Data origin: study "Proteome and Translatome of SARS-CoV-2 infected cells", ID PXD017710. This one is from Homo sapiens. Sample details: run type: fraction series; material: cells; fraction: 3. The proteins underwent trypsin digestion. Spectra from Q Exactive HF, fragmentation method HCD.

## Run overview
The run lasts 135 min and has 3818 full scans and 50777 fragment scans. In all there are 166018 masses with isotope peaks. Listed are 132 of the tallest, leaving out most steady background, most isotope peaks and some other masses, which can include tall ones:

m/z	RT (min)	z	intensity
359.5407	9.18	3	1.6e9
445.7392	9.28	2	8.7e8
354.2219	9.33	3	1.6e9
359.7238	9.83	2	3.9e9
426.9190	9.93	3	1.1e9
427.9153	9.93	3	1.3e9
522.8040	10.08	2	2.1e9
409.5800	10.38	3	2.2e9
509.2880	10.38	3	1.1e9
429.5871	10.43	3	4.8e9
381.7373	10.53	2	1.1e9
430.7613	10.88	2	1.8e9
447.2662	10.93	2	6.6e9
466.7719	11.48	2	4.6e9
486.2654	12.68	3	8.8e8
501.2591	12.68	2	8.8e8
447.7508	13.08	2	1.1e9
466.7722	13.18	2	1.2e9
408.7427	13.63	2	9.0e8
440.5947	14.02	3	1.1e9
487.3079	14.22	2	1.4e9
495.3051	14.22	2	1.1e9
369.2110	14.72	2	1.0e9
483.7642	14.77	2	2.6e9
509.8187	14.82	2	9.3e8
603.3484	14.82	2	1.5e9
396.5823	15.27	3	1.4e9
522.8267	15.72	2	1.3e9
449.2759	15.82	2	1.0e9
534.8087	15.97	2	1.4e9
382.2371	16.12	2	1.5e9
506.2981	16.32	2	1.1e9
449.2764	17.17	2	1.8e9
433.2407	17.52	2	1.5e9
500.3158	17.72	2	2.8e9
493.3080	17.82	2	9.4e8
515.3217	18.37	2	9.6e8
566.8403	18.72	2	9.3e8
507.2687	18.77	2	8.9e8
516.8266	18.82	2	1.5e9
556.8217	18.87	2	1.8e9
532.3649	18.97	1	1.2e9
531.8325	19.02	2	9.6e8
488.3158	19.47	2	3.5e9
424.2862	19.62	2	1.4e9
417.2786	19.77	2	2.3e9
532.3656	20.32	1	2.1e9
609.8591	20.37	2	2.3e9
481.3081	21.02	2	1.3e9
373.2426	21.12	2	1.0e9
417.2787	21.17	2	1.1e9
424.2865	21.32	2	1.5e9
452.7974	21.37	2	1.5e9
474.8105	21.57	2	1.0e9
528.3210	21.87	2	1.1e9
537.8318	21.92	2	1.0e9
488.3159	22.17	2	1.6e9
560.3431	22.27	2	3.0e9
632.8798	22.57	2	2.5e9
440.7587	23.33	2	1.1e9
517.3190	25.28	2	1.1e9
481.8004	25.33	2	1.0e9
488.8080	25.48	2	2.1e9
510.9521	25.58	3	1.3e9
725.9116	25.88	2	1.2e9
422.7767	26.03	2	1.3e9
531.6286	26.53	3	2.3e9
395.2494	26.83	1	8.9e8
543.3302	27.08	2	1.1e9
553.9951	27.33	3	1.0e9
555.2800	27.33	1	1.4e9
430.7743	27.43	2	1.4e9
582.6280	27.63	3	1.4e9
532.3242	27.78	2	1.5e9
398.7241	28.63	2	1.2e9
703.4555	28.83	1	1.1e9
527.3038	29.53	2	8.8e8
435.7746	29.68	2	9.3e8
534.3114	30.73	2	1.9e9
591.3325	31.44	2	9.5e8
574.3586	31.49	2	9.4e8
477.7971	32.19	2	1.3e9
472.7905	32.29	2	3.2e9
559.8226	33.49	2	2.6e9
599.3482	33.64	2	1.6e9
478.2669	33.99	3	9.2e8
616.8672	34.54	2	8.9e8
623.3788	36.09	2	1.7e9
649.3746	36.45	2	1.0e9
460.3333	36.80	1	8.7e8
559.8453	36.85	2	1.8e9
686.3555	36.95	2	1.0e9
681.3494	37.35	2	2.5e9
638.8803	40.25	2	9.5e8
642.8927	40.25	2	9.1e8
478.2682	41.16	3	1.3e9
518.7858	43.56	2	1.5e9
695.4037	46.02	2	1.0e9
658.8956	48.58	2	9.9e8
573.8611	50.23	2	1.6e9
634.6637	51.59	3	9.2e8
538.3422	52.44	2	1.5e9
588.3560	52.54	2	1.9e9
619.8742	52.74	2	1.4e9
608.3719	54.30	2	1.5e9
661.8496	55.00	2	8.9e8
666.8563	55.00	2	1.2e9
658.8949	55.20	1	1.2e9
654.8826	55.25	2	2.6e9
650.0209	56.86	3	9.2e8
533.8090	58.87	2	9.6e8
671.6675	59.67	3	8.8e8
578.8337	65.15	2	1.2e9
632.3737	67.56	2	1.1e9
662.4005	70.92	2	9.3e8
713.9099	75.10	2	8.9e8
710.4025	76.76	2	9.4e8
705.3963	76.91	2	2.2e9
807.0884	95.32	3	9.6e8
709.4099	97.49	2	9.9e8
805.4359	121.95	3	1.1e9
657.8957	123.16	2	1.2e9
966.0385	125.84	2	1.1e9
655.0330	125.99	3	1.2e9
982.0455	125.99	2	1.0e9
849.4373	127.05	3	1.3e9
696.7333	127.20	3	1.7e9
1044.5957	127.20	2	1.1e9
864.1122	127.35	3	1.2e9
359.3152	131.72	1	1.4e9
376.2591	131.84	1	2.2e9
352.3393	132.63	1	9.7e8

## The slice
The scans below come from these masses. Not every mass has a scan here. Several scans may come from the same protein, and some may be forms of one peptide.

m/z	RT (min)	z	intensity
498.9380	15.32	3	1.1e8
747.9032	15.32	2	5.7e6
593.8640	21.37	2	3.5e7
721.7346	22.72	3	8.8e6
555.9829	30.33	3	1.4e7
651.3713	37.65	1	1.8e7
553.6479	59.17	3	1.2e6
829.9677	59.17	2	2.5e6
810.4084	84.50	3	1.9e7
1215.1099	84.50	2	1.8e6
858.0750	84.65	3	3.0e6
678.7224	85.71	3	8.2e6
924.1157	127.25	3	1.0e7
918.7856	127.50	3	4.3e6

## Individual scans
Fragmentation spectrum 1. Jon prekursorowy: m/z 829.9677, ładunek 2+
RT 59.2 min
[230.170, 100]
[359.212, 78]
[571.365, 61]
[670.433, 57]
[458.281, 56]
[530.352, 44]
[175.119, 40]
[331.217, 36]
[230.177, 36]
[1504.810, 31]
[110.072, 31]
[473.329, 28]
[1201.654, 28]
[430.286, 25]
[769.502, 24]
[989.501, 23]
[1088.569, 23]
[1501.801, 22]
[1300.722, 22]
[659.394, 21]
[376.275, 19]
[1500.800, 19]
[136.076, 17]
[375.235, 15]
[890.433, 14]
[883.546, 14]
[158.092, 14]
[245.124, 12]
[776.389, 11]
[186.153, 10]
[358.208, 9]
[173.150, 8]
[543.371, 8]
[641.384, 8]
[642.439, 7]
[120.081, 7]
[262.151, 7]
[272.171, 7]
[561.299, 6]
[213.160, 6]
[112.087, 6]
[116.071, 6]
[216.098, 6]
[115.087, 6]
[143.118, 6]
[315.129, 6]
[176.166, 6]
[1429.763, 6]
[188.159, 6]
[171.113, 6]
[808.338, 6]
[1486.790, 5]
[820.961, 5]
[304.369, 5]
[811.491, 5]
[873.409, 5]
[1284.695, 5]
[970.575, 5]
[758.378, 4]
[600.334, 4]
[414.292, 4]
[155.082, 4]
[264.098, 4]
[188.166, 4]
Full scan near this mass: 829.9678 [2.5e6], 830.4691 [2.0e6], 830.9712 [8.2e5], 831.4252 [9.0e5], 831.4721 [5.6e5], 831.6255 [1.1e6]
Peptide matches:
* [TMT6plex]-EVLVVNSQGEISR | 99%
Protein: Nucleosome-remodeling factor subunit BPTF (BPTF, Q12830)
Annotated peaks:
175.119	y1
262.151	y2
375.235	y3
561.299	y5
776.389	y7
890.433	y8
989.501	y9
1088.569	y10
1201.654	y11
1300.722	y12
359.212	b1
458.281	b2
571.365	b3
670.433	b4
769.502	b5
883.546	b6
970.575	b7
1284.695	b10
158.092	y1-NH3
245.124	y2-NH3
358.208	y3-NH3
758.378	y7-H2O
873.409	y8-NH3
331.217	a1
430.286	a2
543.371	a3
642.439	a4
820.961	precursor-H2O^2+
213.160	int VL
216.098	int SQ
315.129	int QGE
112.087	immonium R-NH3
230.170	whole tag

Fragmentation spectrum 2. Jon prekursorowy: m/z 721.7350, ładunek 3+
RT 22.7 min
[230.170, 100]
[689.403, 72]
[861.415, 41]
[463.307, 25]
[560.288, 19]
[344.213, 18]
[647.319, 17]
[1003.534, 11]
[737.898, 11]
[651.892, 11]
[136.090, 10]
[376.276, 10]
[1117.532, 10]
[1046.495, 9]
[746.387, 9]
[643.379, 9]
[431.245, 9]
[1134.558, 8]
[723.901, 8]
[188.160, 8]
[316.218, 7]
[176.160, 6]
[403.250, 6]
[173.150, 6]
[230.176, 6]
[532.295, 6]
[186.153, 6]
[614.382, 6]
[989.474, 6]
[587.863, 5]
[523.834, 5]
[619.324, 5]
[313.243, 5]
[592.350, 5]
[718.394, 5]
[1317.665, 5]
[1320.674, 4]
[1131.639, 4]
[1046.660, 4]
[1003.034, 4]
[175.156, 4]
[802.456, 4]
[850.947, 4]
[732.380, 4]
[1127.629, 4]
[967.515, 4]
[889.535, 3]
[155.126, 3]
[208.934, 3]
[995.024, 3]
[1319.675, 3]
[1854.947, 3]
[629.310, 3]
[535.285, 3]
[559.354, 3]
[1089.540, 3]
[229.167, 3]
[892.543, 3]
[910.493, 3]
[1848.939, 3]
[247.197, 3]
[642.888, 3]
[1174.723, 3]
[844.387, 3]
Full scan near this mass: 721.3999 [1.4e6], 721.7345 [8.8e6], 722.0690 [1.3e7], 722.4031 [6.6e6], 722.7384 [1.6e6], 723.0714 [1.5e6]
Peptide matches:
* [TMT6plex]-NSESVDQGAK[TMT6plex]PESK[TMT6plex] | 99%
Protein: Protein FAM114A2 (FAM114A2, Q9NRY5)
Annotated peaks:
376.276	y1
463.307	y2
592.350	y3
689.403	y4
1046.660	y5
523.834	y5^2+
559.354	y6^2+
1174.723	y7
587.863	y7^2+
651.892	y8^2+
802.456	y11^2+
910.493	y13^2+
344.213	b1
431.245	b2
560.288	b3
647.319	b4
746.387	b5
861.415	b6
989.474	b7
1046.495	b8
1117.532	b9
737.898	b10^2+
850.947	b12^2+
642.888	y8-H2O^2+
643.379	y8-NH3^2+
629.310	b4-H2O
844.387	b6-NH3
316.218	a1
403.250	a2
532.295	a3
619.324	a4
718.394	a5
1089.540	a9
614.382	int QGAK[TMT6plex]
230.170	whole tag

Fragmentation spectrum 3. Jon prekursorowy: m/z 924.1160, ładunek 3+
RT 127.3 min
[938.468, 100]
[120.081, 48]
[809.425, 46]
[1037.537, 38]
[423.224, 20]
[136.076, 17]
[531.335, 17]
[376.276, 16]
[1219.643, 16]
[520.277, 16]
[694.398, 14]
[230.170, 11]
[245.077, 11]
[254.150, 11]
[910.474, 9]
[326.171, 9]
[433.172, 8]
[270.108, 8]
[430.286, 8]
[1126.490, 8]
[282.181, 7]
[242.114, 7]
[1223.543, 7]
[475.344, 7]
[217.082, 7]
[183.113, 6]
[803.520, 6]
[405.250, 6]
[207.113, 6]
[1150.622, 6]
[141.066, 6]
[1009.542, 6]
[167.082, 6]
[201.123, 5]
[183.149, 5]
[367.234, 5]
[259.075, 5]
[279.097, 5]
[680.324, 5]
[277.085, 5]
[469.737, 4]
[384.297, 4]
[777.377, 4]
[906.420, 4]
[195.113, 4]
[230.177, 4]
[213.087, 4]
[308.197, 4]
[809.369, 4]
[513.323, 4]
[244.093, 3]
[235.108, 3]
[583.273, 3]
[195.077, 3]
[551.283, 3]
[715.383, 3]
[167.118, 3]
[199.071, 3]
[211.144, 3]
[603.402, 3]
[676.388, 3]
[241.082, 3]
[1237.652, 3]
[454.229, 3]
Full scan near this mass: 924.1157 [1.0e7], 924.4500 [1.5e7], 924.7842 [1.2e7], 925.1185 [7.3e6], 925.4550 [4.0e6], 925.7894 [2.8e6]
Peptide matches:
* [TMT6plex]-SLTYDEVISFVPPPLDQEEM[Oxidation]ES | 90%
Protein: Mitogen-activated protein kinase 14 (MAPK14, Q16539)
Annotated peaks:
430.286	b2
531.335	b3
694.398	b4
809.425	b5
938.468	b6
1037.537	b7
1150.622	b8
1237.652	b9
217.082	y2-H2O
1126.490	y10-CH4SO
1223.543	y11-CH4SO
513.323	b3-H2O
676.388	b4-H2O
1219.643	b9-H2O
910.474	a6
1009.542	a7
167.118	int PP-CO
183.113	int IS-H2O
183.149	int PL-CO
195.113	int PP
201.123	int IS
207.113	int SF-CO
211.144	int PL
235.108	int SF
244.093	int DQ
245.077	int DE
259.075	int EM[Oxidation]-H2O
277.085	int EM[Oxidation]
279.097	int YD
308.197	int PPL
326.171	int PLD
405.250	int PPPL
423.224	int PPLD
454.229	int PLDQ
520.277	int PPPLD
551.283	int PPLDQ
583.273	int PLDQE
680.324	int PPLDQE
120.081	immonium F
136.076	immonium Y
230.170	whole tag

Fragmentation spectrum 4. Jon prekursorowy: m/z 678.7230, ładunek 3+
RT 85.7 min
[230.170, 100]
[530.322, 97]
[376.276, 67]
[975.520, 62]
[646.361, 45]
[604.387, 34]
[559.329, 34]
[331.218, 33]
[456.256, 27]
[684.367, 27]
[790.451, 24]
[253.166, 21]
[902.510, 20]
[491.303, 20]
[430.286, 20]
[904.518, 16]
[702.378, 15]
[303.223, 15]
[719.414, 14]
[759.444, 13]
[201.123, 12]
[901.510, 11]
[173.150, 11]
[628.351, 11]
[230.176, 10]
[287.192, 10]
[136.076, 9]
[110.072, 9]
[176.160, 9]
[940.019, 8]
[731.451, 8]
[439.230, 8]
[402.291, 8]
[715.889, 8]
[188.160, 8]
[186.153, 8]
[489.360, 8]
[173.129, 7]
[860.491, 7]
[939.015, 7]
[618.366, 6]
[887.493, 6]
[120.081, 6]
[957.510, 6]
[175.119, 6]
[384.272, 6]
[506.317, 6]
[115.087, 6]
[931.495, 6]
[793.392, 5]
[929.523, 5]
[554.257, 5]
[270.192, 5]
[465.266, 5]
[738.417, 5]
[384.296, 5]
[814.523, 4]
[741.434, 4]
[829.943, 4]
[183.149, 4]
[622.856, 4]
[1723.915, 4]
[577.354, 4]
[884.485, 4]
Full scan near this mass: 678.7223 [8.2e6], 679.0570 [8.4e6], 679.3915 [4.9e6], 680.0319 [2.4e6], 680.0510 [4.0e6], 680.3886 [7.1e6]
Peptide matches:
* [TMT6plex]-TVESITDIRADIDK[TMT6plex] | 99%
Protein: Lysosome-associated membrane glycoprotein 1 (LAMP1, P11279)
Annotated peaks:
376.276	y1
491.303	y2
604.387	y3
719.414	y4
790.451	y5
530.322	y7^2+
738.417	y11^2+
331.218	b1
430.286	b2
559.329	b3
646.361	b4
759.444	b5
860.491	b6
975.520	b7
622.856	b9^2+
715.889	b11^2+
829.943	b13^2+
929.523	y6-NH3
465.266	y6-NH3^2+
628.351	b4-H2O
741.434	b5-H2O
957.510	b7-H2O
303.223	a1
402.291	a2
618.366	a4
731.451	a5
173.129	int SI-CO
201.123	int SI
270.192	int IR
456.256	int DIRA
230.170	whole tag

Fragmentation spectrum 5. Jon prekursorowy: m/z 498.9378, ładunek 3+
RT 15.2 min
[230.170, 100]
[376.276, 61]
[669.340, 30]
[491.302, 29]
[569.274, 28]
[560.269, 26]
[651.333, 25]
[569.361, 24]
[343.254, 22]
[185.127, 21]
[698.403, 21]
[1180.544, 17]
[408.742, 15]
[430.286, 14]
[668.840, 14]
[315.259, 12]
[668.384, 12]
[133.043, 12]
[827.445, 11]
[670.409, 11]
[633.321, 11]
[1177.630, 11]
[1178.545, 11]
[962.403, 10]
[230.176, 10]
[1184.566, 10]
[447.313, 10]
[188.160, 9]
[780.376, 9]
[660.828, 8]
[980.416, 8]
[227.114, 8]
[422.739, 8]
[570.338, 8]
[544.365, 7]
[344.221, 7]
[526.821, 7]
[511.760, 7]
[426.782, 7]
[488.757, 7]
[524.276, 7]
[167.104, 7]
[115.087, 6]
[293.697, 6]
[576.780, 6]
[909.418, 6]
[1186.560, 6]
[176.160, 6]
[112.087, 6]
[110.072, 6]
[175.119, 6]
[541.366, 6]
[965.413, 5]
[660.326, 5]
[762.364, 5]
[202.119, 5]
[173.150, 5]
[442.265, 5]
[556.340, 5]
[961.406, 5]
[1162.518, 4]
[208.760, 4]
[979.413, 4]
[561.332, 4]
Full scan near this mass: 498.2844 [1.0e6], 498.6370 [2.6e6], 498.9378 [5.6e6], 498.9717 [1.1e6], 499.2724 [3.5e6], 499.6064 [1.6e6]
Peptide matches:
* [TMT6plex]-ISREEC[Carbamidomethyl]DK[TMT6plex] | 99%
Protein: 3-ketoacyl-CoA thiolase, mitochondrial (ACAA2, P42765)
Annotated peaks:
376.276	y1
491.302	y2
651.333	y3
780.376	y4
909.418	y5
576.780	y7^2+
343.254	b1
430.286	b2
293.697	b3^2+
422.739	b5^2+
560.269	b7^2+
633.321	y3-H2O
762.364	y4-H2O
569.361	b3-NH3
698.403	b4-NH3
827.445	b5-NH3
315.259	a1
112.087	immonium R-NH3
133.043	immonium C(cam)
230.170	whole tag

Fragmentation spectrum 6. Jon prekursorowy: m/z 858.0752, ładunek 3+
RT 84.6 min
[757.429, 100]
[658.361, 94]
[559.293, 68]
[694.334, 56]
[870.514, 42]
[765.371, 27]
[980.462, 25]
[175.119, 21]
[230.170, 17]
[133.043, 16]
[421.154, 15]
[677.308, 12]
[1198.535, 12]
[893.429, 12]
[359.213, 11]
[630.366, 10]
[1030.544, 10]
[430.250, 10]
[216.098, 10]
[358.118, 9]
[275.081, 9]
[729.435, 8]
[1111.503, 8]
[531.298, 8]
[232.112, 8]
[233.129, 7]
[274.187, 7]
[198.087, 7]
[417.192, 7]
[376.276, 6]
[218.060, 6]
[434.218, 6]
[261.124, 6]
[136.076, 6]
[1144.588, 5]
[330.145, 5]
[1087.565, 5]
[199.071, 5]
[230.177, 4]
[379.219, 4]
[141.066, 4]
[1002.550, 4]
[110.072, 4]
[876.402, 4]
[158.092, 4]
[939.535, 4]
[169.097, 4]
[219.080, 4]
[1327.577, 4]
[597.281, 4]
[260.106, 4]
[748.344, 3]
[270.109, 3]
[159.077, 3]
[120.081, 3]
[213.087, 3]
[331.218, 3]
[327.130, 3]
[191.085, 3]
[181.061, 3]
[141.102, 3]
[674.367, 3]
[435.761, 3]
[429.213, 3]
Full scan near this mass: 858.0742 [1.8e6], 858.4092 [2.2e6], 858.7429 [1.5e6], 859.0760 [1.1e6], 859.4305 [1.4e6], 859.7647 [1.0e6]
Peptide matches:
* [TMT6plex]-EAEVVLC[Carbamidomethyl]GGTESMSQAPYC[Carbamidomethyl]VR | 99%
Protein: 3-ketoacyl-CoA thiolase, mitochondrial (ACAA2, P42765)
Annotated peaks:
175.119	y1
274.187	y2
434.218	y3
597.281	y4
694.334	y5
765.371	y6
893.429	y7
980.462	y8
1111.503	y9
1198.535	y10
1327.577	y11
359.213	b1
430.250	b2
559.293	b3
658.361	b4
757.429	b5
870.514	b6
1030.544	b7
1087.565	b8
1144.588	b9
158.092	y1-NH3
417.192	y3-NH3
677.308	y5-NH3
748.344	y6-NH3
876.402	y7-NH3
331.218	a1
531.298	a3
630.366	a4
729.435	a5
1002.550	a7
141.066	int GT-H2O
141.102	int AP-CO
159.077	int GT
169.097	int AP
191.085	int SM-CO
198.087	int SQ-H2O
216.098	int SQ
218.060	int C[Carbamidomethyl]G
219.080	int SM
232.112	int C[Carbamidomethyl]V-CO
233.129	int PY-CO
260.106	int C[Carbamidomethyl]V
261.124	int PY
275.081	int C[Carbamidomethyl]GG
421.154	int PYC[Carbamidomethyl]
133.043	immonium C(cam)
136.076	immonium Y
230.170	whole tag

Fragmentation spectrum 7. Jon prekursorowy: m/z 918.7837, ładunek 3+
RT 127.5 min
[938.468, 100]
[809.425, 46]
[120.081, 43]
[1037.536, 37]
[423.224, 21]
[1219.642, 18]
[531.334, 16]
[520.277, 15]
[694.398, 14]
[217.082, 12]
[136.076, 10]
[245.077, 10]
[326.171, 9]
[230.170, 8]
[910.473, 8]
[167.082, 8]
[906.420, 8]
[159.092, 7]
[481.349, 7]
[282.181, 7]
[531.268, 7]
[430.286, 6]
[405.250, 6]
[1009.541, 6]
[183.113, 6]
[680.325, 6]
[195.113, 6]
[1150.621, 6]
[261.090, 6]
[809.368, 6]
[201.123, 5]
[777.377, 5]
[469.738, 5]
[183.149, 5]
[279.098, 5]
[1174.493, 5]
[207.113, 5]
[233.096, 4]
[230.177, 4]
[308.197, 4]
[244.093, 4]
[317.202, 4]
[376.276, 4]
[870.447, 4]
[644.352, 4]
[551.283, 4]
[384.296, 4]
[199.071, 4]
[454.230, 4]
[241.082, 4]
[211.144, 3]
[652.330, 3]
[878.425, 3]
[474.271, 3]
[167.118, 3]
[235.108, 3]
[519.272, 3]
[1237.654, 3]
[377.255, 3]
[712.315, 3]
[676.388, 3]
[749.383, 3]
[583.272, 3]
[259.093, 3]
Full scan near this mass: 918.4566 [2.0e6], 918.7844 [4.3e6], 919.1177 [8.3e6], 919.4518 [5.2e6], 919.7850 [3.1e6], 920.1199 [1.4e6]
Against scan 3, the neutral mass is about 16.00 Da lighter. The peaks in common include scan 3's b2, b3, b4, b5, b6, b7, b8 and b9.
Peptide matches:
* [TMT6plex]-SLTYDEVISFVPPPLDQEEMES | 90%
Protein: Mitogen-activated protein kinase 14 (MAPK14, Q16539)
Annotated peaks:
1174.493	y10
317.202	b1
430.286	b2
531.334	b3
694.398	b4
809.425	b5
938.468	b6
1037.536	b7
1150.621	b8
1237.654	b9
217.082	y2-H2O
676.388	b4-H2O
1219.642	b9-H2O
910.473	a6
1009.541	a7
167.118	int PP-CO
183.113	int IS-H2O
183.149	int PL-CO
195.113	int PP
201.123	int IS
207.113	int SF-CO
211.144	int PL
233.096	int EM-CO
235.108	int SF
241.082	int EE-H2O
244.093	int DQ
245.077	int DE
259.093	int EE
261.090	int EM
279.098	int YD
308.197	int PPL
326.171	int PLD
405.250	int PPPL
423.224	int PPLD
454.230	int PLDQ
520.277	int PPPLD
551.283	int PPLDQ
583.272	int PLDQE
680.325	int PPLDQE
712.315	int PLDQEE
120.081	immonium F
136.076	immonium Y
230.170	whole tag

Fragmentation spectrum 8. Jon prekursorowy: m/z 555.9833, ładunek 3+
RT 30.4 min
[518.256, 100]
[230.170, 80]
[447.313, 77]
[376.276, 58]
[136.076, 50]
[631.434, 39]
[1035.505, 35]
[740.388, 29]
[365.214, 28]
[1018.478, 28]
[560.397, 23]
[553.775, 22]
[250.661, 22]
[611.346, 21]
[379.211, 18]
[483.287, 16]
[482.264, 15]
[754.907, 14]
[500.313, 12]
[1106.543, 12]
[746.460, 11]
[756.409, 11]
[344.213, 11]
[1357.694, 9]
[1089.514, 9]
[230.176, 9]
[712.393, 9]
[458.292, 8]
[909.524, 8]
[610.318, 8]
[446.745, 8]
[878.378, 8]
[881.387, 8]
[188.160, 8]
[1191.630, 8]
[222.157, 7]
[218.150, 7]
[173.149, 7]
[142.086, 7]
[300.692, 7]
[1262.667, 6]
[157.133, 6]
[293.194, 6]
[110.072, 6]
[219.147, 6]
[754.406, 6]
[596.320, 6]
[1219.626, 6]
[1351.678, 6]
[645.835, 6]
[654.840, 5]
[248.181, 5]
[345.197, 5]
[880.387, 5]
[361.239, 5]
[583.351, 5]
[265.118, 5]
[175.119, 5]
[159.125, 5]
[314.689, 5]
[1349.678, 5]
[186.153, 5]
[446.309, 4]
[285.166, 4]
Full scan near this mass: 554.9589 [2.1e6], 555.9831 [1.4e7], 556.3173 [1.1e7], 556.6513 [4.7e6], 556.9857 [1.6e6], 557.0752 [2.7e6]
Peptide matches:
* [TMT6plex]-NRQEYDALAK[TMT6plex] | 99%
Protein: THO complex subunit 7 (THOC7, Q6I9Y2)
Annotated peaks:
376.276	y1
447.313	y2
560.397	y3
631.434	y4
746.460	y5
909.524	y6
344.213	b1
500.313	b2
250.661	b2^2+
314.689	b3^2+
379.211	b4^2+
1035.505	b6
518.256	b6^2+
1106.543	b7
553.775	b7^2+
1219.626	b8
610.318	b8^2+
645.835	b9^2+
483.287	b2-NH3
611.346	b3-NH3
740.388	b4-NH3
1018.478	b6-NH3
1089.514	b7-NH3
1191.630	a8
285.166	int RQ
136.076	immonium Y
230.170	whole tag

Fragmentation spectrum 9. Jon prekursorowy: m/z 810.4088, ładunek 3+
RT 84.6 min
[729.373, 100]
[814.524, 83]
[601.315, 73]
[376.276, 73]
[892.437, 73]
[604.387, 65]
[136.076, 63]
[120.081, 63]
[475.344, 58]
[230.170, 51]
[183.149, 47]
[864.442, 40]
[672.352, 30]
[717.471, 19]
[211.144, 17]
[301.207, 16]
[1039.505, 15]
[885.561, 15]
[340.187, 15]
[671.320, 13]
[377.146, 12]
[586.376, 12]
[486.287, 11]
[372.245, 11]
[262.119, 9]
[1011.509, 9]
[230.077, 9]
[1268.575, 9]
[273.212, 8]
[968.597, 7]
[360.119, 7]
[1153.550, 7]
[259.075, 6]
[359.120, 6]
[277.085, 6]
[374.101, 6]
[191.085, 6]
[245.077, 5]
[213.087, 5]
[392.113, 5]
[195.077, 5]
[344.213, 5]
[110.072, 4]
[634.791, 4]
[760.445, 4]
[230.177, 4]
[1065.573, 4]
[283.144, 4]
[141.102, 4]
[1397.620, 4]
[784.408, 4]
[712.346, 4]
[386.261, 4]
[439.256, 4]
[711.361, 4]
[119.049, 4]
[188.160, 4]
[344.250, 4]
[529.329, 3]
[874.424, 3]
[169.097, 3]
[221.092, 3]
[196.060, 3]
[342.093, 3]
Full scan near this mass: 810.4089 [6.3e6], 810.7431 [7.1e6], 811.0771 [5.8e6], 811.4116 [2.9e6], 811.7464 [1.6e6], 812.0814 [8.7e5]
Peptide matches:
* [TMT6plex]-AANDAGYFNDEM[Oxidation]APIEVK[TMT6plex] | 99%
Protein: 3-ketoacyl-CoA thiolase, mitochondrial (ACAA2, P42765)
Annotated peaks:
376.276	y1
475.344	y2
604.387	y3
717.471	y4
814.524	y5
885.561	y6
301.207	b1
372.245	b2
486.287	b3
601.315	b4
672.352	b5
729.373	b6
892.437	b7
1039.505	b8
1153.550	b9
1268.575	b10
1397.620	b11
586.376	y3-H2O
968.597	y7-CH4SO
711.361	b6-H2O
712.346	b6-NH3
874.424	b7-H2O
273.212	a1
344.250	a2
864.442	a7
1011.509	a8
141.102	int AP-CO
169.097	int AP
183.149	int PI-CO
211.144	int PI
221.092	int GY
230.077	int ND
245.077	int DE
259.075	int EM[Oxidation]-H2O
262.119	int FN
277.085	int EM[Oxidation]
340.187	int PIE
359.120	int NDE
374.101	int DEM[Oxidation]-H2O
377.146	int FND
392.113	int DEM[Oxidation]
439.256	int PIEV
120.081	immonium F
136.076	immonium Y
230.170	whole tag

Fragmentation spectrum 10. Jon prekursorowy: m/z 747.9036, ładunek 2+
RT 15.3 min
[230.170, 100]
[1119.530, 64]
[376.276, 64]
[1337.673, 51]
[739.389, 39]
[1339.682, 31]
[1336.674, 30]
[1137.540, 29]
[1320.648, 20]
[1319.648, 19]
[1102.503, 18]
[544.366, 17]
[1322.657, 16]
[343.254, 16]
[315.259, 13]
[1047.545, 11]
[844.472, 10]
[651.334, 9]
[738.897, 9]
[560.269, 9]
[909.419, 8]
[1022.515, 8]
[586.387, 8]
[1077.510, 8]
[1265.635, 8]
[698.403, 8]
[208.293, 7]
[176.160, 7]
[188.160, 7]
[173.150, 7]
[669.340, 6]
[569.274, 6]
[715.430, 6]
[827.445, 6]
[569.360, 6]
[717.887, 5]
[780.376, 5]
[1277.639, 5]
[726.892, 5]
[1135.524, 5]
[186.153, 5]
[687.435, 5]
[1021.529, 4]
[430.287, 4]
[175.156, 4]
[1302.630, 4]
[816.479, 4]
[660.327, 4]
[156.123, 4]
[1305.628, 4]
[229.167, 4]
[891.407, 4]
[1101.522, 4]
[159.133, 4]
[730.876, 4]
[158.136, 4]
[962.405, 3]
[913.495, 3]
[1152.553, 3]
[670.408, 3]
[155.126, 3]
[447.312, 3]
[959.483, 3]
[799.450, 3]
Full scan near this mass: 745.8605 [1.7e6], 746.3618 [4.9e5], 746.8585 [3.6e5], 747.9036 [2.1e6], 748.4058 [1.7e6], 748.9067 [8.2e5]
Same neutral mass as scan 5, at another charge and at about the same time. Shared peaks include that scan's b1, b2, b7^2+, y1, y3, y4 and y5.
Peptide matches:
* [TMT6plex]-ISREEC[Carbamidomethyl]DK[TMT6plex] | 99%
Protein: 3-ketoacyl-CoA thiolase, mitochondrial (ACAA2, P42765)
Annotated peaks:
376.276	y1
651.334	y3
780.376	y4
909.419	y5
1152.553	y7
343.254	b1
430.287	b2
586.387	b3
715.430	b4
844.472	b5
1119.530	b7
560.269	b7^2+
891.407	y5-H2O
1135.524	y7-NH3
569.360	b3-NH3
698.403	b4-NH3
827.445	b5-NH3
1101.522	b7-H2O
1102.503	b7-NH3
315.259	a1
687.435	a4
816.479	a5
738.897	precursor-H2O^2+
739.389	precursor-NH3^2+
230.170	whole tag

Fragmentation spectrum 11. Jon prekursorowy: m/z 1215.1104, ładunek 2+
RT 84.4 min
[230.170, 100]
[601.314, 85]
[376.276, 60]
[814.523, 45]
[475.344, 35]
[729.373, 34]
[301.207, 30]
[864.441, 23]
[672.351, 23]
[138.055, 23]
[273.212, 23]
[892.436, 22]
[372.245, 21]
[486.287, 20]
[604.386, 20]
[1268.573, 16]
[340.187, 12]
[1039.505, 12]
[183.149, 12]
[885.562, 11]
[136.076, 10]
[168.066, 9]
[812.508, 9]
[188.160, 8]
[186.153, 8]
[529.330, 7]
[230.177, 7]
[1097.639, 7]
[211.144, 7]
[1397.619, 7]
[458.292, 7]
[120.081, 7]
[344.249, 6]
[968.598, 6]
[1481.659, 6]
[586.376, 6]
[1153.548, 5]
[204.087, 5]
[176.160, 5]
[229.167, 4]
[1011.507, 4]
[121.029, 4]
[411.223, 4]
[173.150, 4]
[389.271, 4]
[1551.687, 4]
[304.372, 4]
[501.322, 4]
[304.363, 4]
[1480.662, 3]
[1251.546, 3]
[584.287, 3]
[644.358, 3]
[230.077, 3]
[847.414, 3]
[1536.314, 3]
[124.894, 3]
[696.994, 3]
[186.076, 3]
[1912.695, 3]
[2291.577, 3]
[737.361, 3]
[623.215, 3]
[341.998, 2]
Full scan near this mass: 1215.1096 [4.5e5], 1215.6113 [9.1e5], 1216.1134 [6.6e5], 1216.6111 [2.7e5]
The same neutral mass as scan 9, at another charge and at about the same time. Shared peaks include scan 9's b9, b10, b11, y1, y2, y3, y5 and y6.
Peptide matches:
* [TMT6plex]-AANDAGYFNDEM[Oxidation]APIEVK[TMT6plex] | 99%
Protein: 3-ketoacyl-CoA thiolase, mitochondrial (ACAA2, P42765)
Annotated peaks:
376.276	y1
475.344	y2
604.386	y3
814.523	y5
885.562	y6
301.207	b1
372.245	b2
486.287	b3
601.314	b4
672.351	b5
729.373	b6
892.436	b7
1039.505	b8
1153.548	b9
1268.573	b10
1397.619	b11
586.376	y3-H2O
968.598	y7-CH4SO
1097.639	y8-CH4SO
584.287	b4-NH3
1251.546	b10-NH3
1480.662	b12-CH4SO
1551.687	b13-CH4SO
273.212	a1
344.249	a2
458.292	a3
644.358	a5
864.441	a7
1011.507	a8
183.149	int PI-CO
211.144	int PI
230.077	int ND
340.187	int PIE
411.223	int APIE
120.081	immonium F
136.076	immonium Y
230.170	whole tag
1481.659	b12-CH4SO iso1

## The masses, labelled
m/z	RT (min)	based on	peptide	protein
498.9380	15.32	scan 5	[TMT6plex]-ISREEC[Carbamidomethyl]DK[TMT6plex]	ACAA2
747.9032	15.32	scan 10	[TMT6plex]-ISREEC[Carbamidomethyl]DK[TMT6plex]	ACAA2
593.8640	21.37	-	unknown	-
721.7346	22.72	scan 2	[TMT6plex]-NSESVDQGAK[TMT6plex]PESK[TMT6plex]	FAM114A2
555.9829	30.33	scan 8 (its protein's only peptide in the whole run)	[TMT6plex]-NRQEYDALAK[TMT6plex]	THOC7 (rests on one peptide)
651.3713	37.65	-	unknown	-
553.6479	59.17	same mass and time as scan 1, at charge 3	[TMT6plex]-EVLVVNSQGEISR	BPTF
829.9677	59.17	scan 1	[TMT6plex]-EVLVVNSQGEISR	BPTF
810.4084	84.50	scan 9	[TMT6plex]-AANDAGYFNDEM[Oxidation]APIEVK[TMT6plex]	ACAA2
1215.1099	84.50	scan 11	[TMT6plex]-AANDAGYFNDEM[Oxidation]APIEVK[TMT6plex]	ACAA2
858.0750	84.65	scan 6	[TMT6plex]-EAEVVLC[Carbamidomethyl]GGTESMSQAPYC[Carbamidomethyl]VR	ACAA2
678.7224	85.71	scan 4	[TMT6plex]-TVESITDIRADIDK[TMT6plex]	LAMP1
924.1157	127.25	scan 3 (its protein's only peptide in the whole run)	[TMT6plex]-SLTYDEVISFVPPPLDQEEM[Oxidation]ES	MAPK14 (rests on one peptide)
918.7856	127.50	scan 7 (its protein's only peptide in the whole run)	[TMT6plex]-SLTYDEVISFVPPPLDQEEMES	MAPK14 (rests on one peptide)

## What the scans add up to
- Scans 5, 6, 9, 10 and 11: 3 peptides of 3-ketoacyl-CoA thiolase, mitochondrial (ACAA2, P42765). These scans cover residues 110-130, 174-181 and 192-209 of its 397 residues.